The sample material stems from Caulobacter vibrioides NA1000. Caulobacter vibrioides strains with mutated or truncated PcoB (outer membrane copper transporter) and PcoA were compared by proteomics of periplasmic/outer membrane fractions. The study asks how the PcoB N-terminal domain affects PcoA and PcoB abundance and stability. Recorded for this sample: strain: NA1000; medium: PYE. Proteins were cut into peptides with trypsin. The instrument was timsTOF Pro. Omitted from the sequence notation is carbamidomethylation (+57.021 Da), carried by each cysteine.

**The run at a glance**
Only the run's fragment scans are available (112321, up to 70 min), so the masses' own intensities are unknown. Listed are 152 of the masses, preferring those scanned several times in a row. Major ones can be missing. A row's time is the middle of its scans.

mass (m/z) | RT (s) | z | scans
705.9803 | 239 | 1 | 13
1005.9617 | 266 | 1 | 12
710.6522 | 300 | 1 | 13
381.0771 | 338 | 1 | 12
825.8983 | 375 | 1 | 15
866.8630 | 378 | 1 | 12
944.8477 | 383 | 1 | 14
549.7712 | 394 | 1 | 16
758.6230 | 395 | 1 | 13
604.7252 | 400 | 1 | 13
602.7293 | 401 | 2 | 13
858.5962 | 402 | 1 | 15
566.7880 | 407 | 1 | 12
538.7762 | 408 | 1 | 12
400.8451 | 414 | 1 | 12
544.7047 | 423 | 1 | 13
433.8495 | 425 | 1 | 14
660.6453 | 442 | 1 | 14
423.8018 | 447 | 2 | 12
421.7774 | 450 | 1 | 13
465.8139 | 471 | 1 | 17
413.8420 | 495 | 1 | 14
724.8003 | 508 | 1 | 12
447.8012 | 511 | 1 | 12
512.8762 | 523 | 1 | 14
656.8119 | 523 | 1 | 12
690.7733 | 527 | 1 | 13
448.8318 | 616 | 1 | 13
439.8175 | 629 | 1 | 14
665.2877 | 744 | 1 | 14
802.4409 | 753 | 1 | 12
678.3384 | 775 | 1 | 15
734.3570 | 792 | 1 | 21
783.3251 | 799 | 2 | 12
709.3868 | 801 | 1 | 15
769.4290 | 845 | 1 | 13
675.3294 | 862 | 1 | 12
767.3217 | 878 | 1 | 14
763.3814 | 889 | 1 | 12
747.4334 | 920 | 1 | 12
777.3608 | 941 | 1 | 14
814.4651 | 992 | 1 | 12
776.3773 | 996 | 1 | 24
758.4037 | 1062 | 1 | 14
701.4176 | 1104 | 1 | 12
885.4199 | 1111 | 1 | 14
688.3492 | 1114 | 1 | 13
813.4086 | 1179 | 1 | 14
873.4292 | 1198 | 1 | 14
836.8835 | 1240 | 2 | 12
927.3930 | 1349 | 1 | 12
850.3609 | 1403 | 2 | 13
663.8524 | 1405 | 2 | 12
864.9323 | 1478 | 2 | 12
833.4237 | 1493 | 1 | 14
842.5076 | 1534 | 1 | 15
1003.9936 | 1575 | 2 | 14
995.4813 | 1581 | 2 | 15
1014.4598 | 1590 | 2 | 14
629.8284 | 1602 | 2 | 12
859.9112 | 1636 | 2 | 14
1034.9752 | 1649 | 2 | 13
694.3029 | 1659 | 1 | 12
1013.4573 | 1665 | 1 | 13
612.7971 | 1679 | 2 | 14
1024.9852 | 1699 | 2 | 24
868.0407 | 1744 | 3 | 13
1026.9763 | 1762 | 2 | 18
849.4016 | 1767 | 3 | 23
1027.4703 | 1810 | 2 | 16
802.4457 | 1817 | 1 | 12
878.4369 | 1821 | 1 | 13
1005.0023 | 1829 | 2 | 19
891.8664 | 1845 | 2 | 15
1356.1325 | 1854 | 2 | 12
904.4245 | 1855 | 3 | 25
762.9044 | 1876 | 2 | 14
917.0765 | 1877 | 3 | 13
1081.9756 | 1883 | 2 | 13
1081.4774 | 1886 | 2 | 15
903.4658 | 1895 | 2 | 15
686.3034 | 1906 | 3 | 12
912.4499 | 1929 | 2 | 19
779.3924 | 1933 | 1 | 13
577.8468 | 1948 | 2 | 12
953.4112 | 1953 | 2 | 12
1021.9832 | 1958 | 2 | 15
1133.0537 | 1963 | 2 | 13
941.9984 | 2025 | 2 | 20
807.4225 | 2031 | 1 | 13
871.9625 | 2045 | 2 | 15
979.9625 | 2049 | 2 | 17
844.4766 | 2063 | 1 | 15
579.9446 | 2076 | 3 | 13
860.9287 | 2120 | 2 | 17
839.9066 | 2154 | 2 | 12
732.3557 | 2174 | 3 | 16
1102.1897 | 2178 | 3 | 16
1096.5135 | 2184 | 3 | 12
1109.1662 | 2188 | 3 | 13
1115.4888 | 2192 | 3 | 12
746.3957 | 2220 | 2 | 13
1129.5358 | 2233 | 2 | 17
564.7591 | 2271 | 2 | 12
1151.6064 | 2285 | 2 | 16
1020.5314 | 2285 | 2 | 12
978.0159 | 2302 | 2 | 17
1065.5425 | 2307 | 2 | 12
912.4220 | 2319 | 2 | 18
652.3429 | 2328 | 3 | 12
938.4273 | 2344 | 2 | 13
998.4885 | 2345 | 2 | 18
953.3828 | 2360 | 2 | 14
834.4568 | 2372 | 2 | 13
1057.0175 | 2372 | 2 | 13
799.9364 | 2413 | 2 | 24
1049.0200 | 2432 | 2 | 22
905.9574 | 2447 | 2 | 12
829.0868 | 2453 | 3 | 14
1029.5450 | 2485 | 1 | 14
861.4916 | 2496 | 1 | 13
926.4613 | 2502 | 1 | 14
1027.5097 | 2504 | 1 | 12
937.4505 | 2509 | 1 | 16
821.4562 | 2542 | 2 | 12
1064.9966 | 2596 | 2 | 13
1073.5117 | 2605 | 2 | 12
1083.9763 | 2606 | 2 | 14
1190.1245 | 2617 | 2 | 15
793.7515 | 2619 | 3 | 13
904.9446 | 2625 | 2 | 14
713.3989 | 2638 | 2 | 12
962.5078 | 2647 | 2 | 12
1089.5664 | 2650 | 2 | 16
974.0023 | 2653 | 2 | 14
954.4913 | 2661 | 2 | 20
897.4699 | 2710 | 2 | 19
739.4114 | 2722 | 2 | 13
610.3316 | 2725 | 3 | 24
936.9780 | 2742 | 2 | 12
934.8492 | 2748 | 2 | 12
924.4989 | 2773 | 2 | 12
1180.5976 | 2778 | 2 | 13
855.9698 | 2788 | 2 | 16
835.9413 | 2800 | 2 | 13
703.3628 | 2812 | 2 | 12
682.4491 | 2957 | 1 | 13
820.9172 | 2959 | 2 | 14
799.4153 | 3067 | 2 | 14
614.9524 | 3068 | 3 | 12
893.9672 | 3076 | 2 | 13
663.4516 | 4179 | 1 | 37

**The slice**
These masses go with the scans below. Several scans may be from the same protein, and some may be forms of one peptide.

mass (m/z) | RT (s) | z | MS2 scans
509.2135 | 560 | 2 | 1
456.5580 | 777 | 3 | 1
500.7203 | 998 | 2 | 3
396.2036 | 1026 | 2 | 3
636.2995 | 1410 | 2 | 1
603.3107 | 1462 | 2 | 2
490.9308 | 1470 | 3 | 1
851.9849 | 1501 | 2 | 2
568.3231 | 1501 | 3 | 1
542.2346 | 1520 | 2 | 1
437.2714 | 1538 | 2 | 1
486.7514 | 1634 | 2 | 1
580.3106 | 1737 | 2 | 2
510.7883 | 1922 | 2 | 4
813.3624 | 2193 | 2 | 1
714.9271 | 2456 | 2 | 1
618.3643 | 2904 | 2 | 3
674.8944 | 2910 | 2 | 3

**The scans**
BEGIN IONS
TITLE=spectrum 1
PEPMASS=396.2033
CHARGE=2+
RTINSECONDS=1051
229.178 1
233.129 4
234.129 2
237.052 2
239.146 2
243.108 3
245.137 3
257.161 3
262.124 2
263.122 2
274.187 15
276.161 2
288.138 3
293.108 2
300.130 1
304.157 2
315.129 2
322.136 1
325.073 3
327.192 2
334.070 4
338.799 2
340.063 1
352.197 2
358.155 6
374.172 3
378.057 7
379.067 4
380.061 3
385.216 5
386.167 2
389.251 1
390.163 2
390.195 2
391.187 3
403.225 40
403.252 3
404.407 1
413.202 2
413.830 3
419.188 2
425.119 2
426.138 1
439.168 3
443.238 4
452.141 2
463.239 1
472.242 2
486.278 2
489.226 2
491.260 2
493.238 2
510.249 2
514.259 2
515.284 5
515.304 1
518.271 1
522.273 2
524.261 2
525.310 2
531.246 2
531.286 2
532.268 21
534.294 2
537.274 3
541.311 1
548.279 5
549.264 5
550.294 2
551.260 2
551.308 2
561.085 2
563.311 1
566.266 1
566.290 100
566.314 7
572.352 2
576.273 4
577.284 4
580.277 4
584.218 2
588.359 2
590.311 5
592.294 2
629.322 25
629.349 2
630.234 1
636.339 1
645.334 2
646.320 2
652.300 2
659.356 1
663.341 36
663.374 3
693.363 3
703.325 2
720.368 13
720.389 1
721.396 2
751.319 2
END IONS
First choice: AGPYEVR
Est. probability: 0.99
From: histidine kinase (cckA, A0A0H3C8Q4)
Fragment ions: 566.290: y_4, 403.225: y_3, 663.341: y_5, 274.187: y_2, 720.368: y_6, 385.216: y_3-H2O, 549.264: y_4-NH3, 548.279: y_4-H2O, 257.161: y_2-NH3, 703.325: y_6-NH3, 390.163: internal-PYE, 645.334: y_5-H2O, 646.320: y_5-NH3

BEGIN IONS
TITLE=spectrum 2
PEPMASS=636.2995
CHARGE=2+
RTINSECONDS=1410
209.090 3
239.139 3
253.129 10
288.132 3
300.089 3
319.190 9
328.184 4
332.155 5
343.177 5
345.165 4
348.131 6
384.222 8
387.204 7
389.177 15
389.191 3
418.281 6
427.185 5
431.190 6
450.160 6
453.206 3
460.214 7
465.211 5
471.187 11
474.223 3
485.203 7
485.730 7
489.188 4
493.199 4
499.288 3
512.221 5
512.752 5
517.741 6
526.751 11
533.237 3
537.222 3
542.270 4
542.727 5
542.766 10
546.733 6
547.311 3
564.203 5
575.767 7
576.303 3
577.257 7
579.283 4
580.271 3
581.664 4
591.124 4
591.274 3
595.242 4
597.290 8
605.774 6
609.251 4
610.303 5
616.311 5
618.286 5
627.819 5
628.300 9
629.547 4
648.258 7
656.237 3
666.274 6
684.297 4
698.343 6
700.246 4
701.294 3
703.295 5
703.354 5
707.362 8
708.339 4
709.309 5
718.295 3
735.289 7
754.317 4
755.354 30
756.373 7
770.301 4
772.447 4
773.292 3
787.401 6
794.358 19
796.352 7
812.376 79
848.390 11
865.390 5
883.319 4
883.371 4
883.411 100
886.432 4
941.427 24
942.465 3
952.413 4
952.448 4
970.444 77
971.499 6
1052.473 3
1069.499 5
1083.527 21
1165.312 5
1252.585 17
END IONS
First choice: GMLSAGGTDYTAK
Est. probability: 0.99
From: histidine kinase (cckA, A0A0H3C8Q4)
Fragment ions: 883.411: y_9, 812.376: y_8, 970.444: y_10, 755.354: y_7, 1083.527: y_11, 794.358: y_8-H2O, 597.290: y_5, 460.214: b_5, 485.730: y_10^2, 698.343: y_6, 865.390: y_9-H2O, 579.283: y_5-H2O, 952.448: y_10-H2O, 542.270: y_11^2, 580.271: y_5-NH3, 389.191: b_4

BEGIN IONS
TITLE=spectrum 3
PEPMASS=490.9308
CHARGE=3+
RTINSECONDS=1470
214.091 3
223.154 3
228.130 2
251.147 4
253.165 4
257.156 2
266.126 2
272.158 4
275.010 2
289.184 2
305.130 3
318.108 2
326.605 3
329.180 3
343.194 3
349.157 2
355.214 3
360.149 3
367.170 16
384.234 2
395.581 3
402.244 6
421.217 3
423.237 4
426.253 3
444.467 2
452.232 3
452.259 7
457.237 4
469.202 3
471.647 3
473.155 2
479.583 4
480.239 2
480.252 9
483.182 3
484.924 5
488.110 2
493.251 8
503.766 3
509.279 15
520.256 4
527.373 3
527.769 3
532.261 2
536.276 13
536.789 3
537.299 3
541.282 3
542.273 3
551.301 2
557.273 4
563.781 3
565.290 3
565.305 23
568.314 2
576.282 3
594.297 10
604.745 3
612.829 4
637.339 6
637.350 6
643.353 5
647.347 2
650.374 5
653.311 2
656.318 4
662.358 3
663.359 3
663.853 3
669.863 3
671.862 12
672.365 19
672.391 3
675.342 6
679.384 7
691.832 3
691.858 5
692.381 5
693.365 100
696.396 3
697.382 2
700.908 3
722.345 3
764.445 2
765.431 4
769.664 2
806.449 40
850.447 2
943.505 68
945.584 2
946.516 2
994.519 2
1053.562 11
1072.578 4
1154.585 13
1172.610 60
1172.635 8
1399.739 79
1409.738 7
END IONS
First choice: AGGITQHIGAYQVR
Est. probability: 0.99
From: Translation initiation factor IF-2 (infB, Q9AC25)
Fragment ions: 693.365: y_6, 1399.739: y_13, 943.505: y_8, 1172.610: y_10, 806.449: y_7, 565.305: y_4, 672.365: y_12^2 isotope, 367.170: internal-TQH, 671.862: y_12^2, 480.252: internal-ITQH, 402.244: y_3, 643.353: y_11^2, 484.924: parent-H2O^3, 691.858: y_13-NH3^2, 272.158: internal-GIT, 251.147: internal-HI, 527.769: y_9-NH3^2, 223.154: internal-HI-CO, 343.194: internal-ITQ, 329.180: internal-GGIT, 349.157: internal-TQH-H2O, 384.234: y_3-H2O, 266.126: internal-QH

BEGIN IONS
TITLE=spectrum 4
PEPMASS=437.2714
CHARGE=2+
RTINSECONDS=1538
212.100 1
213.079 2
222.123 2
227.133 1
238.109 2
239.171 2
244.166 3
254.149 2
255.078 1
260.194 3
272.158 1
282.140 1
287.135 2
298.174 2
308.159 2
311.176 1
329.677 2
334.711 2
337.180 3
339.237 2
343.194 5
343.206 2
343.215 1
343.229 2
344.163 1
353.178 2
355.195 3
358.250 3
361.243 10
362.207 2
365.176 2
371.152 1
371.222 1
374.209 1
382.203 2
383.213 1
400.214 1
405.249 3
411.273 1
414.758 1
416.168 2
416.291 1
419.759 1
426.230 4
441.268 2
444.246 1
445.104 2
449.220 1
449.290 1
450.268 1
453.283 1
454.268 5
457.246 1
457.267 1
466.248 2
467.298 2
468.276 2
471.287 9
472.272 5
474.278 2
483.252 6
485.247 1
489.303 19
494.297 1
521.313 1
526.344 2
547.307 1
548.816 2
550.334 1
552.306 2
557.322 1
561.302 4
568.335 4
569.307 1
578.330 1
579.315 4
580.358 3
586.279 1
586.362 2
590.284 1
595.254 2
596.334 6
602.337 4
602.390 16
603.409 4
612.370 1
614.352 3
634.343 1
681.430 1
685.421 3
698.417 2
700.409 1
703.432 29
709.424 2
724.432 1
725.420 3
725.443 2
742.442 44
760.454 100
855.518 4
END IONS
First choice: LGTLQTLK
Est. probability: 0.99
From: Translation initiation factor IF-2 (infB, Q9AC25)
Fragment ions: 760.454: y_7, 742.442: y_7-H2O, 703.432: y_6, 489.303: y_4, 602.390: y_5, 361.243: y_3, 471.287: y_4-H2O, 596.334: b_6-H2O, 472.272: y_4-NH3, 343.194: internal-TLQ, 244.166: a_3, 614.352: b_6, 685.421: y_6-H2O, 260.194: y_2, 254.149: b_3-H2O, 343.229: y_3-H2O, 709.424: b_7-H2O, 400.214: internal-GTLQ, 272.158: b_3, 444.246: internal-TLQT, 343.215: y_6-H2O^2

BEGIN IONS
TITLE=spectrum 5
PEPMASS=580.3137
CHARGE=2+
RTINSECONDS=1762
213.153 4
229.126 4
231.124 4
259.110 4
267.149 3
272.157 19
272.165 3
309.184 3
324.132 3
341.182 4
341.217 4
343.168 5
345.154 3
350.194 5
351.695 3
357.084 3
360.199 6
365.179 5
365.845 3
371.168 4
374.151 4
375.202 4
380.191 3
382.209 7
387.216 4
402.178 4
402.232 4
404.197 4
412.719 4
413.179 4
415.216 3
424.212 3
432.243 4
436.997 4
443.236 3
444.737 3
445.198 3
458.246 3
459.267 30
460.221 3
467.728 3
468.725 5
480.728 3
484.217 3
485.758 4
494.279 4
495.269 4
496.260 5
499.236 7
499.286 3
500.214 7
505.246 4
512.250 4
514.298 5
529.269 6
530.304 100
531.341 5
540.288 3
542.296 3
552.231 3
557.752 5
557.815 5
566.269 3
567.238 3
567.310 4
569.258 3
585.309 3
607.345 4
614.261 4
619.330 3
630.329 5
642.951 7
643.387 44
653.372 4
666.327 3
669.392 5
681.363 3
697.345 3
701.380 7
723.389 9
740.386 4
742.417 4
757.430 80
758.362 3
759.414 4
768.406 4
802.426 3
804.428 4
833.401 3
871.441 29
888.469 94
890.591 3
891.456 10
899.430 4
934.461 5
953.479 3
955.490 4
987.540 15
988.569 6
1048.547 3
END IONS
First choice: TAVMNLAVNAR
Est. probability: 0.99
From: histidine kinase (cckA, A0A0H3C8Q4)
Fragment ions: 530.304: y_5, 888.469: y_8, 757.430: y_7, 643.387: y_6, 459.267: y_4, 871.441: y_8-NH3, 272.157: b_3, 987.540: y_9, 499.236: b_5-H2O, 500.214: b_5-NH3, 360.199: y_3, 630.329: b_6, 343.168: y_3-NH3, 485.758: y_9-NH3^2, 444.737: y_8^2, 458.246: internal-VMNL

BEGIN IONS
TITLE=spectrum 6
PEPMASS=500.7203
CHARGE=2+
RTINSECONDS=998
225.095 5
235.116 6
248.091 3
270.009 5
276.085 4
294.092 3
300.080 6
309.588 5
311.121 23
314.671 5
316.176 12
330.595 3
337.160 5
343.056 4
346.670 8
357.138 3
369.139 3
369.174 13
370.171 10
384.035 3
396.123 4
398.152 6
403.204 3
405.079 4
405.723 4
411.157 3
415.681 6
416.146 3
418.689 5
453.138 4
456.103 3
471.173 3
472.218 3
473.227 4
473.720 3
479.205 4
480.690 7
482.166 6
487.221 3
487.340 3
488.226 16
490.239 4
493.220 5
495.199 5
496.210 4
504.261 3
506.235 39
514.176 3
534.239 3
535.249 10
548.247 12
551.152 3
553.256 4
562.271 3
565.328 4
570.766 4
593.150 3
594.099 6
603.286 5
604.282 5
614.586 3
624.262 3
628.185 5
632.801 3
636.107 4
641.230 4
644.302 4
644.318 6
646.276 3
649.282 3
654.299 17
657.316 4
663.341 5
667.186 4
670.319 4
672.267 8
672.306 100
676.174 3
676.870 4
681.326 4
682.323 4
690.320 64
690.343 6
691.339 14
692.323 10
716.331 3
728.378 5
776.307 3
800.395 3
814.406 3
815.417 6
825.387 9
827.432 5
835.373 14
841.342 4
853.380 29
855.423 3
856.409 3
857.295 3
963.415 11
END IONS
First choice: HPVGDPSYE
Est. probability: 0.98
From: histidine kinase (cckA, A0A0H3C8Q4)
Fragment ions: 672.306: b_7-H2O, 690.320: b_7, 506.235: b_5, 853.380: b_8, 311.121: y_2, 488.226: b_5-H2O, 835.373: b_8-H2O, 369.174: internal-PVGD, 316.176: b_3-H2O, 825.387: a_8, 235.116: b_2, 398.152: y_3, 603.286: b_6, 553.256: internal-PVGDPS, 357.138: internal-GDPS

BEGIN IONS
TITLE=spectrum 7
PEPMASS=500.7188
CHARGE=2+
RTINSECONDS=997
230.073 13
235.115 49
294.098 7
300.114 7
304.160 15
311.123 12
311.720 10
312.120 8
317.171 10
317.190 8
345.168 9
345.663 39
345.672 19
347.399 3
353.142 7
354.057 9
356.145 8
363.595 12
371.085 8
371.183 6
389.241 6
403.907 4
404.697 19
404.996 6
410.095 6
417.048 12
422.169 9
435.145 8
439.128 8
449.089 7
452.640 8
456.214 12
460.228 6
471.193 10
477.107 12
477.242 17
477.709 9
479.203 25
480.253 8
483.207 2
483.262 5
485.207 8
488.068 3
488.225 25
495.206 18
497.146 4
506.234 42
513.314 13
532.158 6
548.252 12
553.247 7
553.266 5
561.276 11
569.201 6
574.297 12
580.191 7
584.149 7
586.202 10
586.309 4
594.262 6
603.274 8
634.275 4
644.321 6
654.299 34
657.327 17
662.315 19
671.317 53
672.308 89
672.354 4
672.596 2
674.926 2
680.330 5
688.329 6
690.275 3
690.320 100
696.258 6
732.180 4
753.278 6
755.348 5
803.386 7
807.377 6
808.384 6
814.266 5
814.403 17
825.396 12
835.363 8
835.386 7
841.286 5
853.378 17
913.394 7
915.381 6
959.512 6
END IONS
The same precursor as scan 6 and at about the same time. The peaks in common include scan 6's b_2, b_5, b_7, b_8 and y_2.
First choice: HPVGDPSYE
Est. probability: 0.90
From: histidine kinase (cckA, A0A0H3C8Q4)
Fragment ions: 690.320: b_7, 672.308: b_7-H2O, 235.115: b_2, 506.234: b_5, 345.663: b_7^2, 488.225: b_5-H2O, 495.206: y_4, 853.378: b_8, 311.123: y_2, 835.363: b_8-H2O

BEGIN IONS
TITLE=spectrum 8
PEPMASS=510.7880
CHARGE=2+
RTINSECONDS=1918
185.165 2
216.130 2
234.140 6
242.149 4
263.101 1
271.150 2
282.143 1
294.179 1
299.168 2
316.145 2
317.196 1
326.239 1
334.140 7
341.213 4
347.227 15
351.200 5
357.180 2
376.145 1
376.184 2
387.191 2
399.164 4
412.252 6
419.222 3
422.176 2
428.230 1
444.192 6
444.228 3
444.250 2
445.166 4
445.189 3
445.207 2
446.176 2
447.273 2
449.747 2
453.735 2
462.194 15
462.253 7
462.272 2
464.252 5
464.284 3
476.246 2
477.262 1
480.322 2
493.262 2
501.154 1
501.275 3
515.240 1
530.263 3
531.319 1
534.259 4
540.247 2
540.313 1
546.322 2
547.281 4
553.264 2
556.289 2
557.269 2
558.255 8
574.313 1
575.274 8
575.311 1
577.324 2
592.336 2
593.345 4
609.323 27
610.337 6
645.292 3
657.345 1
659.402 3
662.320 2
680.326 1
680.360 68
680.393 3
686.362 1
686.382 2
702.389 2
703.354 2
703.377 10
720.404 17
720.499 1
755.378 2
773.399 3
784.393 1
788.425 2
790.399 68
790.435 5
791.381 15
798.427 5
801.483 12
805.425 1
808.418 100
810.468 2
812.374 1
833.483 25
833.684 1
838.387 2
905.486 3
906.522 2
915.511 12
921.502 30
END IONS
First choice: VLQAFDISK
Est. probability: 0.99
From: Translation initiation factor IF-2 (infB, Q9AC25)
Fragment ions: 808.418: y_7, 680.360: y_6, 790.399: y_7-H2O, 921.502: y_8, 609.323: y_5, 791.381: y_7-NH3, 347.227: y_3, 462.194: internal-QAFD, 462.253: y_4, 334.140: internal-AFD, 412.252: b_4, 234.140: y_2, 242.149: internal-LQ, 341.213: b_3, 376.184: internal-FDI, 216.130: y_2-H2O, 444.250: y_4-H2O, 185.165: a_2, 263.101: internal-FD

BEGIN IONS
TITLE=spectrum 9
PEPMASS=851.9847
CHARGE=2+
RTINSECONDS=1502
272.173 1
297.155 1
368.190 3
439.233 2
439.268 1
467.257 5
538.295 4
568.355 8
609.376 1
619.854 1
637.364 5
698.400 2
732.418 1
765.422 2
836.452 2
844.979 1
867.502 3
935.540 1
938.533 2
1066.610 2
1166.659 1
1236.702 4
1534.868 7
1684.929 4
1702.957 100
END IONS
First choice: APAGAVAVQAVAEPAKPR
Est. probability: 0.99
From: histidine kinase (cckA, A0A0H3C8Q4)
Fragment ions: 1702.957: parent, 568.355: y_5, 1534.868: y_16, 467.257: b_6, 637.364: b_8, 1236.702: y_12, 538.295: b_7, 368.190: b_5, 867.502: y_8, 1066.610: y_10, 765.422: b_9, 836.452: b_10, 938.533: y_9, 935.540: b_11, 297.155: b_4, 272.173: y_2, 439.268: a_6, 732.418: y_15^2

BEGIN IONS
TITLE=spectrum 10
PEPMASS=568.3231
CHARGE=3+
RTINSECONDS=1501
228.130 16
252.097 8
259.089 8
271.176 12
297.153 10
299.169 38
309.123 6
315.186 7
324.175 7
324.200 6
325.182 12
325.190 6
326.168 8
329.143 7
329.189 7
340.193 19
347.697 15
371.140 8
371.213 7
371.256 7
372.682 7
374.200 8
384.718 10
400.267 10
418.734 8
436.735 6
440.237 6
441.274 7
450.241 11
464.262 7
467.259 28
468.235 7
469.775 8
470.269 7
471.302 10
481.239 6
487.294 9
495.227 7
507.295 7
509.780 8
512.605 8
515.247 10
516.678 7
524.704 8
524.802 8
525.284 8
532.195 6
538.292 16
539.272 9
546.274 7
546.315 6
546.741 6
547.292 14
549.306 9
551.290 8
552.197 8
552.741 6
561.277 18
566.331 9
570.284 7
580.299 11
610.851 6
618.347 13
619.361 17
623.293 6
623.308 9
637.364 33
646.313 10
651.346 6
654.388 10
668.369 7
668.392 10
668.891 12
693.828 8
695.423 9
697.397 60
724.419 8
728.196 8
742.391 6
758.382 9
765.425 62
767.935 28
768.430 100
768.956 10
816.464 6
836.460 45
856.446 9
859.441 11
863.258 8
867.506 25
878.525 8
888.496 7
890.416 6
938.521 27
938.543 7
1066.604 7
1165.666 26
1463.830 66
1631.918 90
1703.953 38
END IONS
Same neutral mass as scan 9, in a different charge state and at about the same time. Shared peaks include scan 9's b_6, b_7, b_8, b_9, b_10, y_8, y_9 and y_10.
First choice: APAGAVAVQAVAEPAKPR
Est. probability: 0.99
From: histidine kinase (cckA, A0A0H3C8Q4)
Fragment ions: 768.430: y_7, 1631.918: y_17, 1463.830: y_15, 765.425: b_9, 697.397: y_6, 836.460: b_10, 299.169: internal-AVQ, 637.364: b_8, 767.935: y_16^2, 467.259: b_6, 1165.666: y_11, 867.506: y_8, 340.193: y_6-H2O^2, 619.361: b_8-H2O, 538.292: b_7, 668.891: y_13^2 isotope, 297.153: b_4, 384.718: y_7^2, 471.302: y_4, 668.392: y_13^2, 400.267: y_3, 469.775: y_9^2, 525.284: y_10-NH3^2, 524.802: y_10-H2O^2, 1066.604: y_10, 938.543: y_9, 816.464: y_17^2

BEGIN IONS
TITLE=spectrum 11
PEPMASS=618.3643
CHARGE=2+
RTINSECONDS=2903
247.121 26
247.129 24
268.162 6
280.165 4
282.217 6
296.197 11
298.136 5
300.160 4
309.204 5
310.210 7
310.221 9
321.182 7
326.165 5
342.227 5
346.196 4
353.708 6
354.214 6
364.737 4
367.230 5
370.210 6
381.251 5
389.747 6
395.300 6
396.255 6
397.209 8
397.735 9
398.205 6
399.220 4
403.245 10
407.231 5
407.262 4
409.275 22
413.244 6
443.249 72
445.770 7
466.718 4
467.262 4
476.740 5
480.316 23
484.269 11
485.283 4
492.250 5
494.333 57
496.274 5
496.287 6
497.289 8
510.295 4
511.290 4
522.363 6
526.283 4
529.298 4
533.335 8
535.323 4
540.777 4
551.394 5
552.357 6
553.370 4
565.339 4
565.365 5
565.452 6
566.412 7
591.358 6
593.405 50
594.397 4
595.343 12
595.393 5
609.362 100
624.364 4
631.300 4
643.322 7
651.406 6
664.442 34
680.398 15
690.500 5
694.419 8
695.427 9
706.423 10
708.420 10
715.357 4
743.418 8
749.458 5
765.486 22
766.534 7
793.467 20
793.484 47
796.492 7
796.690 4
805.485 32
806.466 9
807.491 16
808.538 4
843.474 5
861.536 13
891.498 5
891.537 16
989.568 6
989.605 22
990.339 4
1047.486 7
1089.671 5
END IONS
First choice: LAPIVVAEPVVE
Est. probability: 0.99
From: histidine kinase (cckA, A0A0H3C8Q4)
Fragment ions: 609.362: parent-H2O^2, 443.249: y_4, 494.333: b_5, 593.405: b_6, 793.484: b_8, 664.442: b_7, 247.129: y_2, 480.316: internal-PIVVA, 765.486: a_8, 989.605: b_10, 296.197: internal-PVV, 397.209: internal-VAEP, 310.210: internal-PIV, 643.322: y_6, 381.251: internal-APIV, 399.220: internal-VVAE, 346.196: y_3

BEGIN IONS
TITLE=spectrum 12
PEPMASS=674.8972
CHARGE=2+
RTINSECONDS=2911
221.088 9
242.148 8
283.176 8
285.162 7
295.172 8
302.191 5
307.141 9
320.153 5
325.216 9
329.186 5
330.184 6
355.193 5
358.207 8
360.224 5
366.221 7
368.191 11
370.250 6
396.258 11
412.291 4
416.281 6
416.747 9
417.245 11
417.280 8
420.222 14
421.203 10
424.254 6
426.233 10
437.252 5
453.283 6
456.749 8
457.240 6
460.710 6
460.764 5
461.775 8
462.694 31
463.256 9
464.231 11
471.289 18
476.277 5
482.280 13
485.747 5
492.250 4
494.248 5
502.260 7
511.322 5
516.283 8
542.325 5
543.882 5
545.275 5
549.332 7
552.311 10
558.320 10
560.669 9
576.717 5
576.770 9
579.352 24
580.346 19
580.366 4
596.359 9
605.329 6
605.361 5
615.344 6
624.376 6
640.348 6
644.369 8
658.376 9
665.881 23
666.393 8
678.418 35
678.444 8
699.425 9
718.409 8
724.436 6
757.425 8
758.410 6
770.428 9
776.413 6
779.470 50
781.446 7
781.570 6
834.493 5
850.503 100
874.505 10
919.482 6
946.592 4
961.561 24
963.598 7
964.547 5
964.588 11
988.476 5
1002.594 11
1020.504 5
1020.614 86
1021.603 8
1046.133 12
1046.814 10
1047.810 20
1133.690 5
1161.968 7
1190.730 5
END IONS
First choice: GTGLGLATVYGIVK
Est. probability: 0.99
From: histidine kinase (cckA, A0A0H3C8Q4)
Fragment ions: 850.503: y_8, 1020.614: y_10, 779.470: y_7, 678.418: y_6, 579.352: y_5, 665.881: parent-H2O^2, 368.191: b_5-H2O, 1002.594: y_10-H2O, 417.245: y_8-NH3^2, 552.311: b_7-H2O, 770.428: b_9, 416.747: y_8-H2O^2, 242.148: internal-GLA, 666.393: parent-NH3^2, 963.598: y_9, 416.281: y_4, 1190.730: y_12, 329.186: b_4, 1133.690: y_11

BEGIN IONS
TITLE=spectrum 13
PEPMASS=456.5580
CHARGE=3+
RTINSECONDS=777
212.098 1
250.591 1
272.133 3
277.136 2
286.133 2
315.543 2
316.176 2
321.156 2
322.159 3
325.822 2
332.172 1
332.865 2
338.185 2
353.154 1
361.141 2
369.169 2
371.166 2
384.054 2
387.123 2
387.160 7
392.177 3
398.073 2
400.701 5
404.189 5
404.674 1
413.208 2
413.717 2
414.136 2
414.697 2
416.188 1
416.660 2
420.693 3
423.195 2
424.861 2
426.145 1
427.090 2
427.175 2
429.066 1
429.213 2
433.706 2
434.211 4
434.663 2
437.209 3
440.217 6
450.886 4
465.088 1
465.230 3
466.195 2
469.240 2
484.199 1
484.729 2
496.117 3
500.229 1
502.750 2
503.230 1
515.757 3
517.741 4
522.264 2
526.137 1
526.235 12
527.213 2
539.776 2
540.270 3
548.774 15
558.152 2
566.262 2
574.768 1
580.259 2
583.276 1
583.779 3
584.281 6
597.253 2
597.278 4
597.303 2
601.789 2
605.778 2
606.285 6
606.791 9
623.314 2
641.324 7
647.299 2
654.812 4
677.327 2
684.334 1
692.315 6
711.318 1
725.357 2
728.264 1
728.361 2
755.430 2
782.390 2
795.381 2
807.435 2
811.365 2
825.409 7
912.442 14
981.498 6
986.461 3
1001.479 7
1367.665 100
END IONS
First choice: RDDRPSTTTYR
Est. probability: 0.99
From: Translation initiation factor IF-2 (infB, Q9AC25)
Fragment ions: 1367.665: parent, 548.774: y_9^2, 526.235: b_4-NH3, 825.409: y_7, 641.324: y_5, 387.160: b_3, 981.498: y_8, 606.285: y_10^2, 597.278: b_10^2, 450.886: parent-NH3^3, 465.230: b_8^2, 515.757: b_9^2, 272.133: b_2, 540.270: y_4, 321.156: y_2-NH3, 522.264: y_4-H2O, 811.365: b_7-NH3, 414.697: b_7^2, 623.314: y_5-H2O, 728.361: y_6, 413.208: y_7^2, 539.776: y_9-H2O^2, 338.185: y_2, 684.334: parent^2, 711.318: y_6-NH3

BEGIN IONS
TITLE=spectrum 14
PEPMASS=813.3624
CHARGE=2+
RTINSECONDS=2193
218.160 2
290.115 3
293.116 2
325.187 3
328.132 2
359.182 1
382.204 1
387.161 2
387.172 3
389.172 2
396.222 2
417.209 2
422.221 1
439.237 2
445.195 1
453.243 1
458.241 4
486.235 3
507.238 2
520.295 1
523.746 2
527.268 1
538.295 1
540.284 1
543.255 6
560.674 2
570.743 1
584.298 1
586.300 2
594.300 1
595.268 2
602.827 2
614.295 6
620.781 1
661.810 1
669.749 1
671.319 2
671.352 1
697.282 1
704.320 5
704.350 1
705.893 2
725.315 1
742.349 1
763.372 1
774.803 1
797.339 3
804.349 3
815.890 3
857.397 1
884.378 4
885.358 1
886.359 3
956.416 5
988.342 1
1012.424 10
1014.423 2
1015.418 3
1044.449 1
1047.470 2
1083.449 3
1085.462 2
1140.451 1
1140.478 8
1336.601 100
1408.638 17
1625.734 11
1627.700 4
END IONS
First choice: SMAPVGAGASMADMMAK
Est. probability: 0.99
From: Translation initiation factor IF-2 (infB, Q9AC25)
Fragment ions: 1336.601: y_14, 1012.424: y_10, 1140.478: y_12, 614.295: b_7, 543.255: b_6, 704.320: y_15^2, 884.378: y_8, 458.241: a_5, 325.187: internal-APVG, 1083.449: y_11, 387.172: b_4, 290.115: b_3, 486.235: b_5, 797.339: y_7, 804.349: parent-H2O^2, 671.319: b_8, 595.268: y_5, 586.300: a_7, 570.743: y_12^2, 453.243: internal-PVGAGA, 742.349: b_9

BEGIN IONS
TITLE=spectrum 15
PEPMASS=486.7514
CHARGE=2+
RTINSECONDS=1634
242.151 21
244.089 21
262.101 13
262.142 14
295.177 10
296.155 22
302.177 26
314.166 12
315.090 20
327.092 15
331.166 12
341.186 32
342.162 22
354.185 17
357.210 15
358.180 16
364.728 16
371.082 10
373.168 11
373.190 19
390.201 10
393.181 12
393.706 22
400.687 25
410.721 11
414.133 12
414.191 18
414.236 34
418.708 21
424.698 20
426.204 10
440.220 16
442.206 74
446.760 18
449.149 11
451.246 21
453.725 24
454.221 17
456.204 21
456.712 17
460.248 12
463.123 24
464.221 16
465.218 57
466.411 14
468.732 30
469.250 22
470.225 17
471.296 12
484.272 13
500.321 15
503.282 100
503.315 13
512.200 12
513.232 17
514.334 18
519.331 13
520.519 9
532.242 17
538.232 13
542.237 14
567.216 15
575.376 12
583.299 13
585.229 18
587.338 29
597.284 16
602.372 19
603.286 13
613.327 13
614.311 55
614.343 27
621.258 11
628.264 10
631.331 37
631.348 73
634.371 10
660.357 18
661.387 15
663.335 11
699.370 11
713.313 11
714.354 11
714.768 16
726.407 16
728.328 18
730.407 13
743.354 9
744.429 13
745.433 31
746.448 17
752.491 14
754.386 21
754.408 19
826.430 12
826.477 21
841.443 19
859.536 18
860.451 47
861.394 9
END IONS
First choice: [Acetyl]-ADLQLQDK
Est. probability: 0.99
From: histidine kinase (cckA, A0A0H3C8Q4)
Fragment ions: 503.282: y_4, 631.348: y_5, 614.311: y_5-NH3, 342.162: b_3, 841.443: y_7-H2O, 470.225: b_4, 726.407: y_6-H2O, 262.142: y_2, 583.299: b_5, 613.327: y_5-H2O, 744.429: y_6, 314.166: a_3, 373.168: y_3-NH3, 390.201: y_3

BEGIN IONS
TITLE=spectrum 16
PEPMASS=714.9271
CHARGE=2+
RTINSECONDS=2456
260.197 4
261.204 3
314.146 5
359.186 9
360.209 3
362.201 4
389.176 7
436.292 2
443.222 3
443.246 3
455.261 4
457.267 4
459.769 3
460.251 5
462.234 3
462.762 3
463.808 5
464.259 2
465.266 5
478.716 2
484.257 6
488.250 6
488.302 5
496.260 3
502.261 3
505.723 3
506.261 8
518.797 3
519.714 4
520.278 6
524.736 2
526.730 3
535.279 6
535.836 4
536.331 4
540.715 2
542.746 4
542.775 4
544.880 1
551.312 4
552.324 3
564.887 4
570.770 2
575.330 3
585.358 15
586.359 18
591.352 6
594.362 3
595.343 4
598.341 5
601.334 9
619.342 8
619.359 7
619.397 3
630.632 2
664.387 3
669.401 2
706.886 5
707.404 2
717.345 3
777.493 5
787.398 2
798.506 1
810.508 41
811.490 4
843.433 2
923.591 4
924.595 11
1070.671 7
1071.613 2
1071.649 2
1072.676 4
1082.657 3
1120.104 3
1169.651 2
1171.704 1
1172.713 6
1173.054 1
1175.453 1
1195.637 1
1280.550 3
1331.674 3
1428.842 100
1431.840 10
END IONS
First choice: TGVTFLPKPIDIK
Est. probability: 0.99
From: histidine kinase (cckA, A0A0H3C8Q4)
Fragment ions: 1428.842: parent, 810.508: y_7, 586.359: y_10^2, 585.358: y_5, 359.186: b_4, 601.334: b_6-H2O, 619.342: b_6, 506.261: b_5, 1070.671: y_9, 591.352: a_6, 488.250: b_5-H2O, 488.302: y_4, 923.591: y_8, 260.197: y_2, 535.836: y_9^2, 462.762: b_9-NH3^2, 436.292: internal-LPKP, 1169.651: b_11, 1171.704: y_10

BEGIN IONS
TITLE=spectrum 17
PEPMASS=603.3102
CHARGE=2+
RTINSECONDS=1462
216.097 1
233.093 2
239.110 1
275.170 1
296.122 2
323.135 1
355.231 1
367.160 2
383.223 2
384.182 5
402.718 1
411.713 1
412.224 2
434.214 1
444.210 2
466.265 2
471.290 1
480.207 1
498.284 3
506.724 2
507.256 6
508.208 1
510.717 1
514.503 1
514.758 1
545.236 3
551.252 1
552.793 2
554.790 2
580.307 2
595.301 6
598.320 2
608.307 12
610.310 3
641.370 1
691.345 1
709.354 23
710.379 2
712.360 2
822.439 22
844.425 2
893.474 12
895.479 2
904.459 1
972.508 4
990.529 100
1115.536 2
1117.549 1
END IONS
First choice: TNPALTTMTGAK
Est. probability: 0.99
From: histidine kinase (cckA, A0A0H3C8Q4)
Fragment ions: 990.529: y_10, 709.354: y_7, 822.439: y_8, 893.474: y_9, 608.307: y_6, 507.256: y_5, 384.182: b_4, 972.508: y_10-H2O, 367.160: b_4-NH3, 580.307: b_6-H2O, 552.793: y_11^2, 233.093: internal-TM, 296.122: b_3-NH3, 598.320: b_6, 402.718: y_8-H2O^2, 275.170: y_3, 216.097: b_2, 691.345: y_7-H2O

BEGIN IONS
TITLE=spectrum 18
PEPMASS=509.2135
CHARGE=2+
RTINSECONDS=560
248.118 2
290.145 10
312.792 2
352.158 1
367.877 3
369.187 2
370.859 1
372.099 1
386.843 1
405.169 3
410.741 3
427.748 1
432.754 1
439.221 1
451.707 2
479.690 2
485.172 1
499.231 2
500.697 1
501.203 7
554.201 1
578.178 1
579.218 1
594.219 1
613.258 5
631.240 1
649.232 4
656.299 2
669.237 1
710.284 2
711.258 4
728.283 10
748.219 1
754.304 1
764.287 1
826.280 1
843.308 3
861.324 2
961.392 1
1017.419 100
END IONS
First choice: RPDEDDDR
Est. probability: 0.99
From: Translation initiation factor IF-2 (infB, Q9AC25)
Fragment ions: 1017.419: parent, 728.283: b_6, 290.145: y_2, 613.258: b_5, 711.258: b_6-NH3, 649.232: y_5, 405.169: y_3, 843.308: b_7, 861.324: y_7, 710.284: b_6-H2O, 369.187: b_3, 500.697: parent-NH3^2, 826.280: b_7-NH3, 631.240: y_5-H2O, 352.158: b_3-NH3

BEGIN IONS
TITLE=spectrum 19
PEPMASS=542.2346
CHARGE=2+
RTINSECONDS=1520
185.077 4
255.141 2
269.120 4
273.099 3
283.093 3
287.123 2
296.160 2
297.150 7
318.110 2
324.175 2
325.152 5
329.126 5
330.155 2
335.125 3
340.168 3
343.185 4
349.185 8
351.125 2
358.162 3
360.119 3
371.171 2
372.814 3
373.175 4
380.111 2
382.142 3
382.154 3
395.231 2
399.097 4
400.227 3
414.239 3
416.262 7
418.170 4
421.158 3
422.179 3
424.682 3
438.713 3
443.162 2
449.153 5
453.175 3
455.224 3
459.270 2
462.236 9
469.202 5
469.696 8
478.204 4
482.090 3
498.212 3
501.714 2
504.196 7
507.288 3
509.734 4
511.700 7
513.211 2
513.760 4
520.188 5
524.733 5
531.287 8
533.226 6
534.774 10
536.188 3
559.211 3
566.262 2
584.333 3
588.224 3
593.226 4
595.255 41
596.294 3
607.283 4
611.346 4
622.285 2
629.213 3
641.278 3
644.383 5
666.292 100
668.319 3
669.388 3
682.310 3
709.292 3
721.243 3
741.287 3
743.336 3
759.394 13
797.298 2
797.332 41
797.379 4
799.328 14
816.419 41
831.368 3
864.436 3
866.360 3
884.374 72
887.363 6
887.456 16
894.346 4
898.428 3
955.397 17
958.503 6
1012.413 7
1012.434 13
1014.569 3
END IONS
Relative to scan 14, the neutral mass is about 542.26 Da lighter. The peaks in common include scan 14's y_5, y_7, y_8 and y_10.
First choice: AGASMADMMAK
Est. probability: 0.99
From: Translation initiation factor IF-2 (infB, Q9AC25)
Fragment ions: 666.292: y_6, 884.374: y_8, 595.255: y_5, 797.332: y_7, 955.397: y_9, 1012.434: y_10, 469.696: y_9-NH3^2, 349.185: y_3, 533.226: parent-H2O^2, 469.202: y_9-H2O^2, 449.153: internal-MADM, 478.204: y_9^2, 418.170: b_5, 269.120: b_4-H2O, 866.360: y_8-H2O, 318.110: internal-MAD

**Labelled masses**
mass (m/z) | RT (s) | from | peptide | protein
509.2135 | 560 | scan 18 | RPDEDDDR | infB
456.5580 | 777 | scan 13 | RDDRPSTTTYR | infB
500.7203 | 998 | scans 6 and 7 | HPVGDPSYE | cckA
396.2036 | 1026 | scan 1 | AGPYEVR | cckA
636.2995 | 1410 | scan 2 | GMLSAGGTDYTAK | cckA
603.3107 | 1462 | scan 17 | TNPALTTMTGAK | cckA
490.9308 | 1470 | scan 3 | AGGITQHIGAYQVR | infB
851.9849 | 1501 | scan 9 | APAGAVAVQAVAEPAKPR | cckA
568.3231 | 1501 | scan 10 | APAGAVAVQAVAEPAKPR | cckA
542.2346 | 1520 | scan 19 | AGASMADMMAK | infB
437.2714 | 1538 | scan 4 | LGTLQTLK | infB
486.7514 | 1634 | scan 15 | [Acetyl]-ADLQLQDK | cckA
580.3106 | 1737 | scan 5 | TAVMNLAVNAR | cckA
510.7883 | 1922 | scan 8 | VLQAFDISK | infB
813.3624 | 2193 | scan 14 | SMAPVGAGASMADMMAK | infB
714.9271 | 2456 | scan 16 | TGVTFLPKPIDIK | cckA
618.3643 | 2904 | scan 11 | LAPIVVAEPVVE | cckA
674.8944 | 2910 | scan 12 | GTGLGLATVYGIVK | cckA

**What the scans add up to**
- Scans 1, 2, 5, 6, 7, 9, 10, 11, 12, 15, 16 and 17: 10 peptides of histidine kinase (cckA, A0A0H3C8Q4). These scans cover residues 2-9, 143-155, 168-179, 224-235, 261-267, 342-350, 426-436, 505-518, 545-562 and 666-678 of its 691 residues.
- Scans 3, 4, 8, 13, 14, 18 and 19: 7 peptides of Translation initiation factor IF-2 (infB, Q9AC25). These scans cover residues 214-224, 349-356, 537-550, 782-798, 918-926 and 958-965 of its 1009 residues.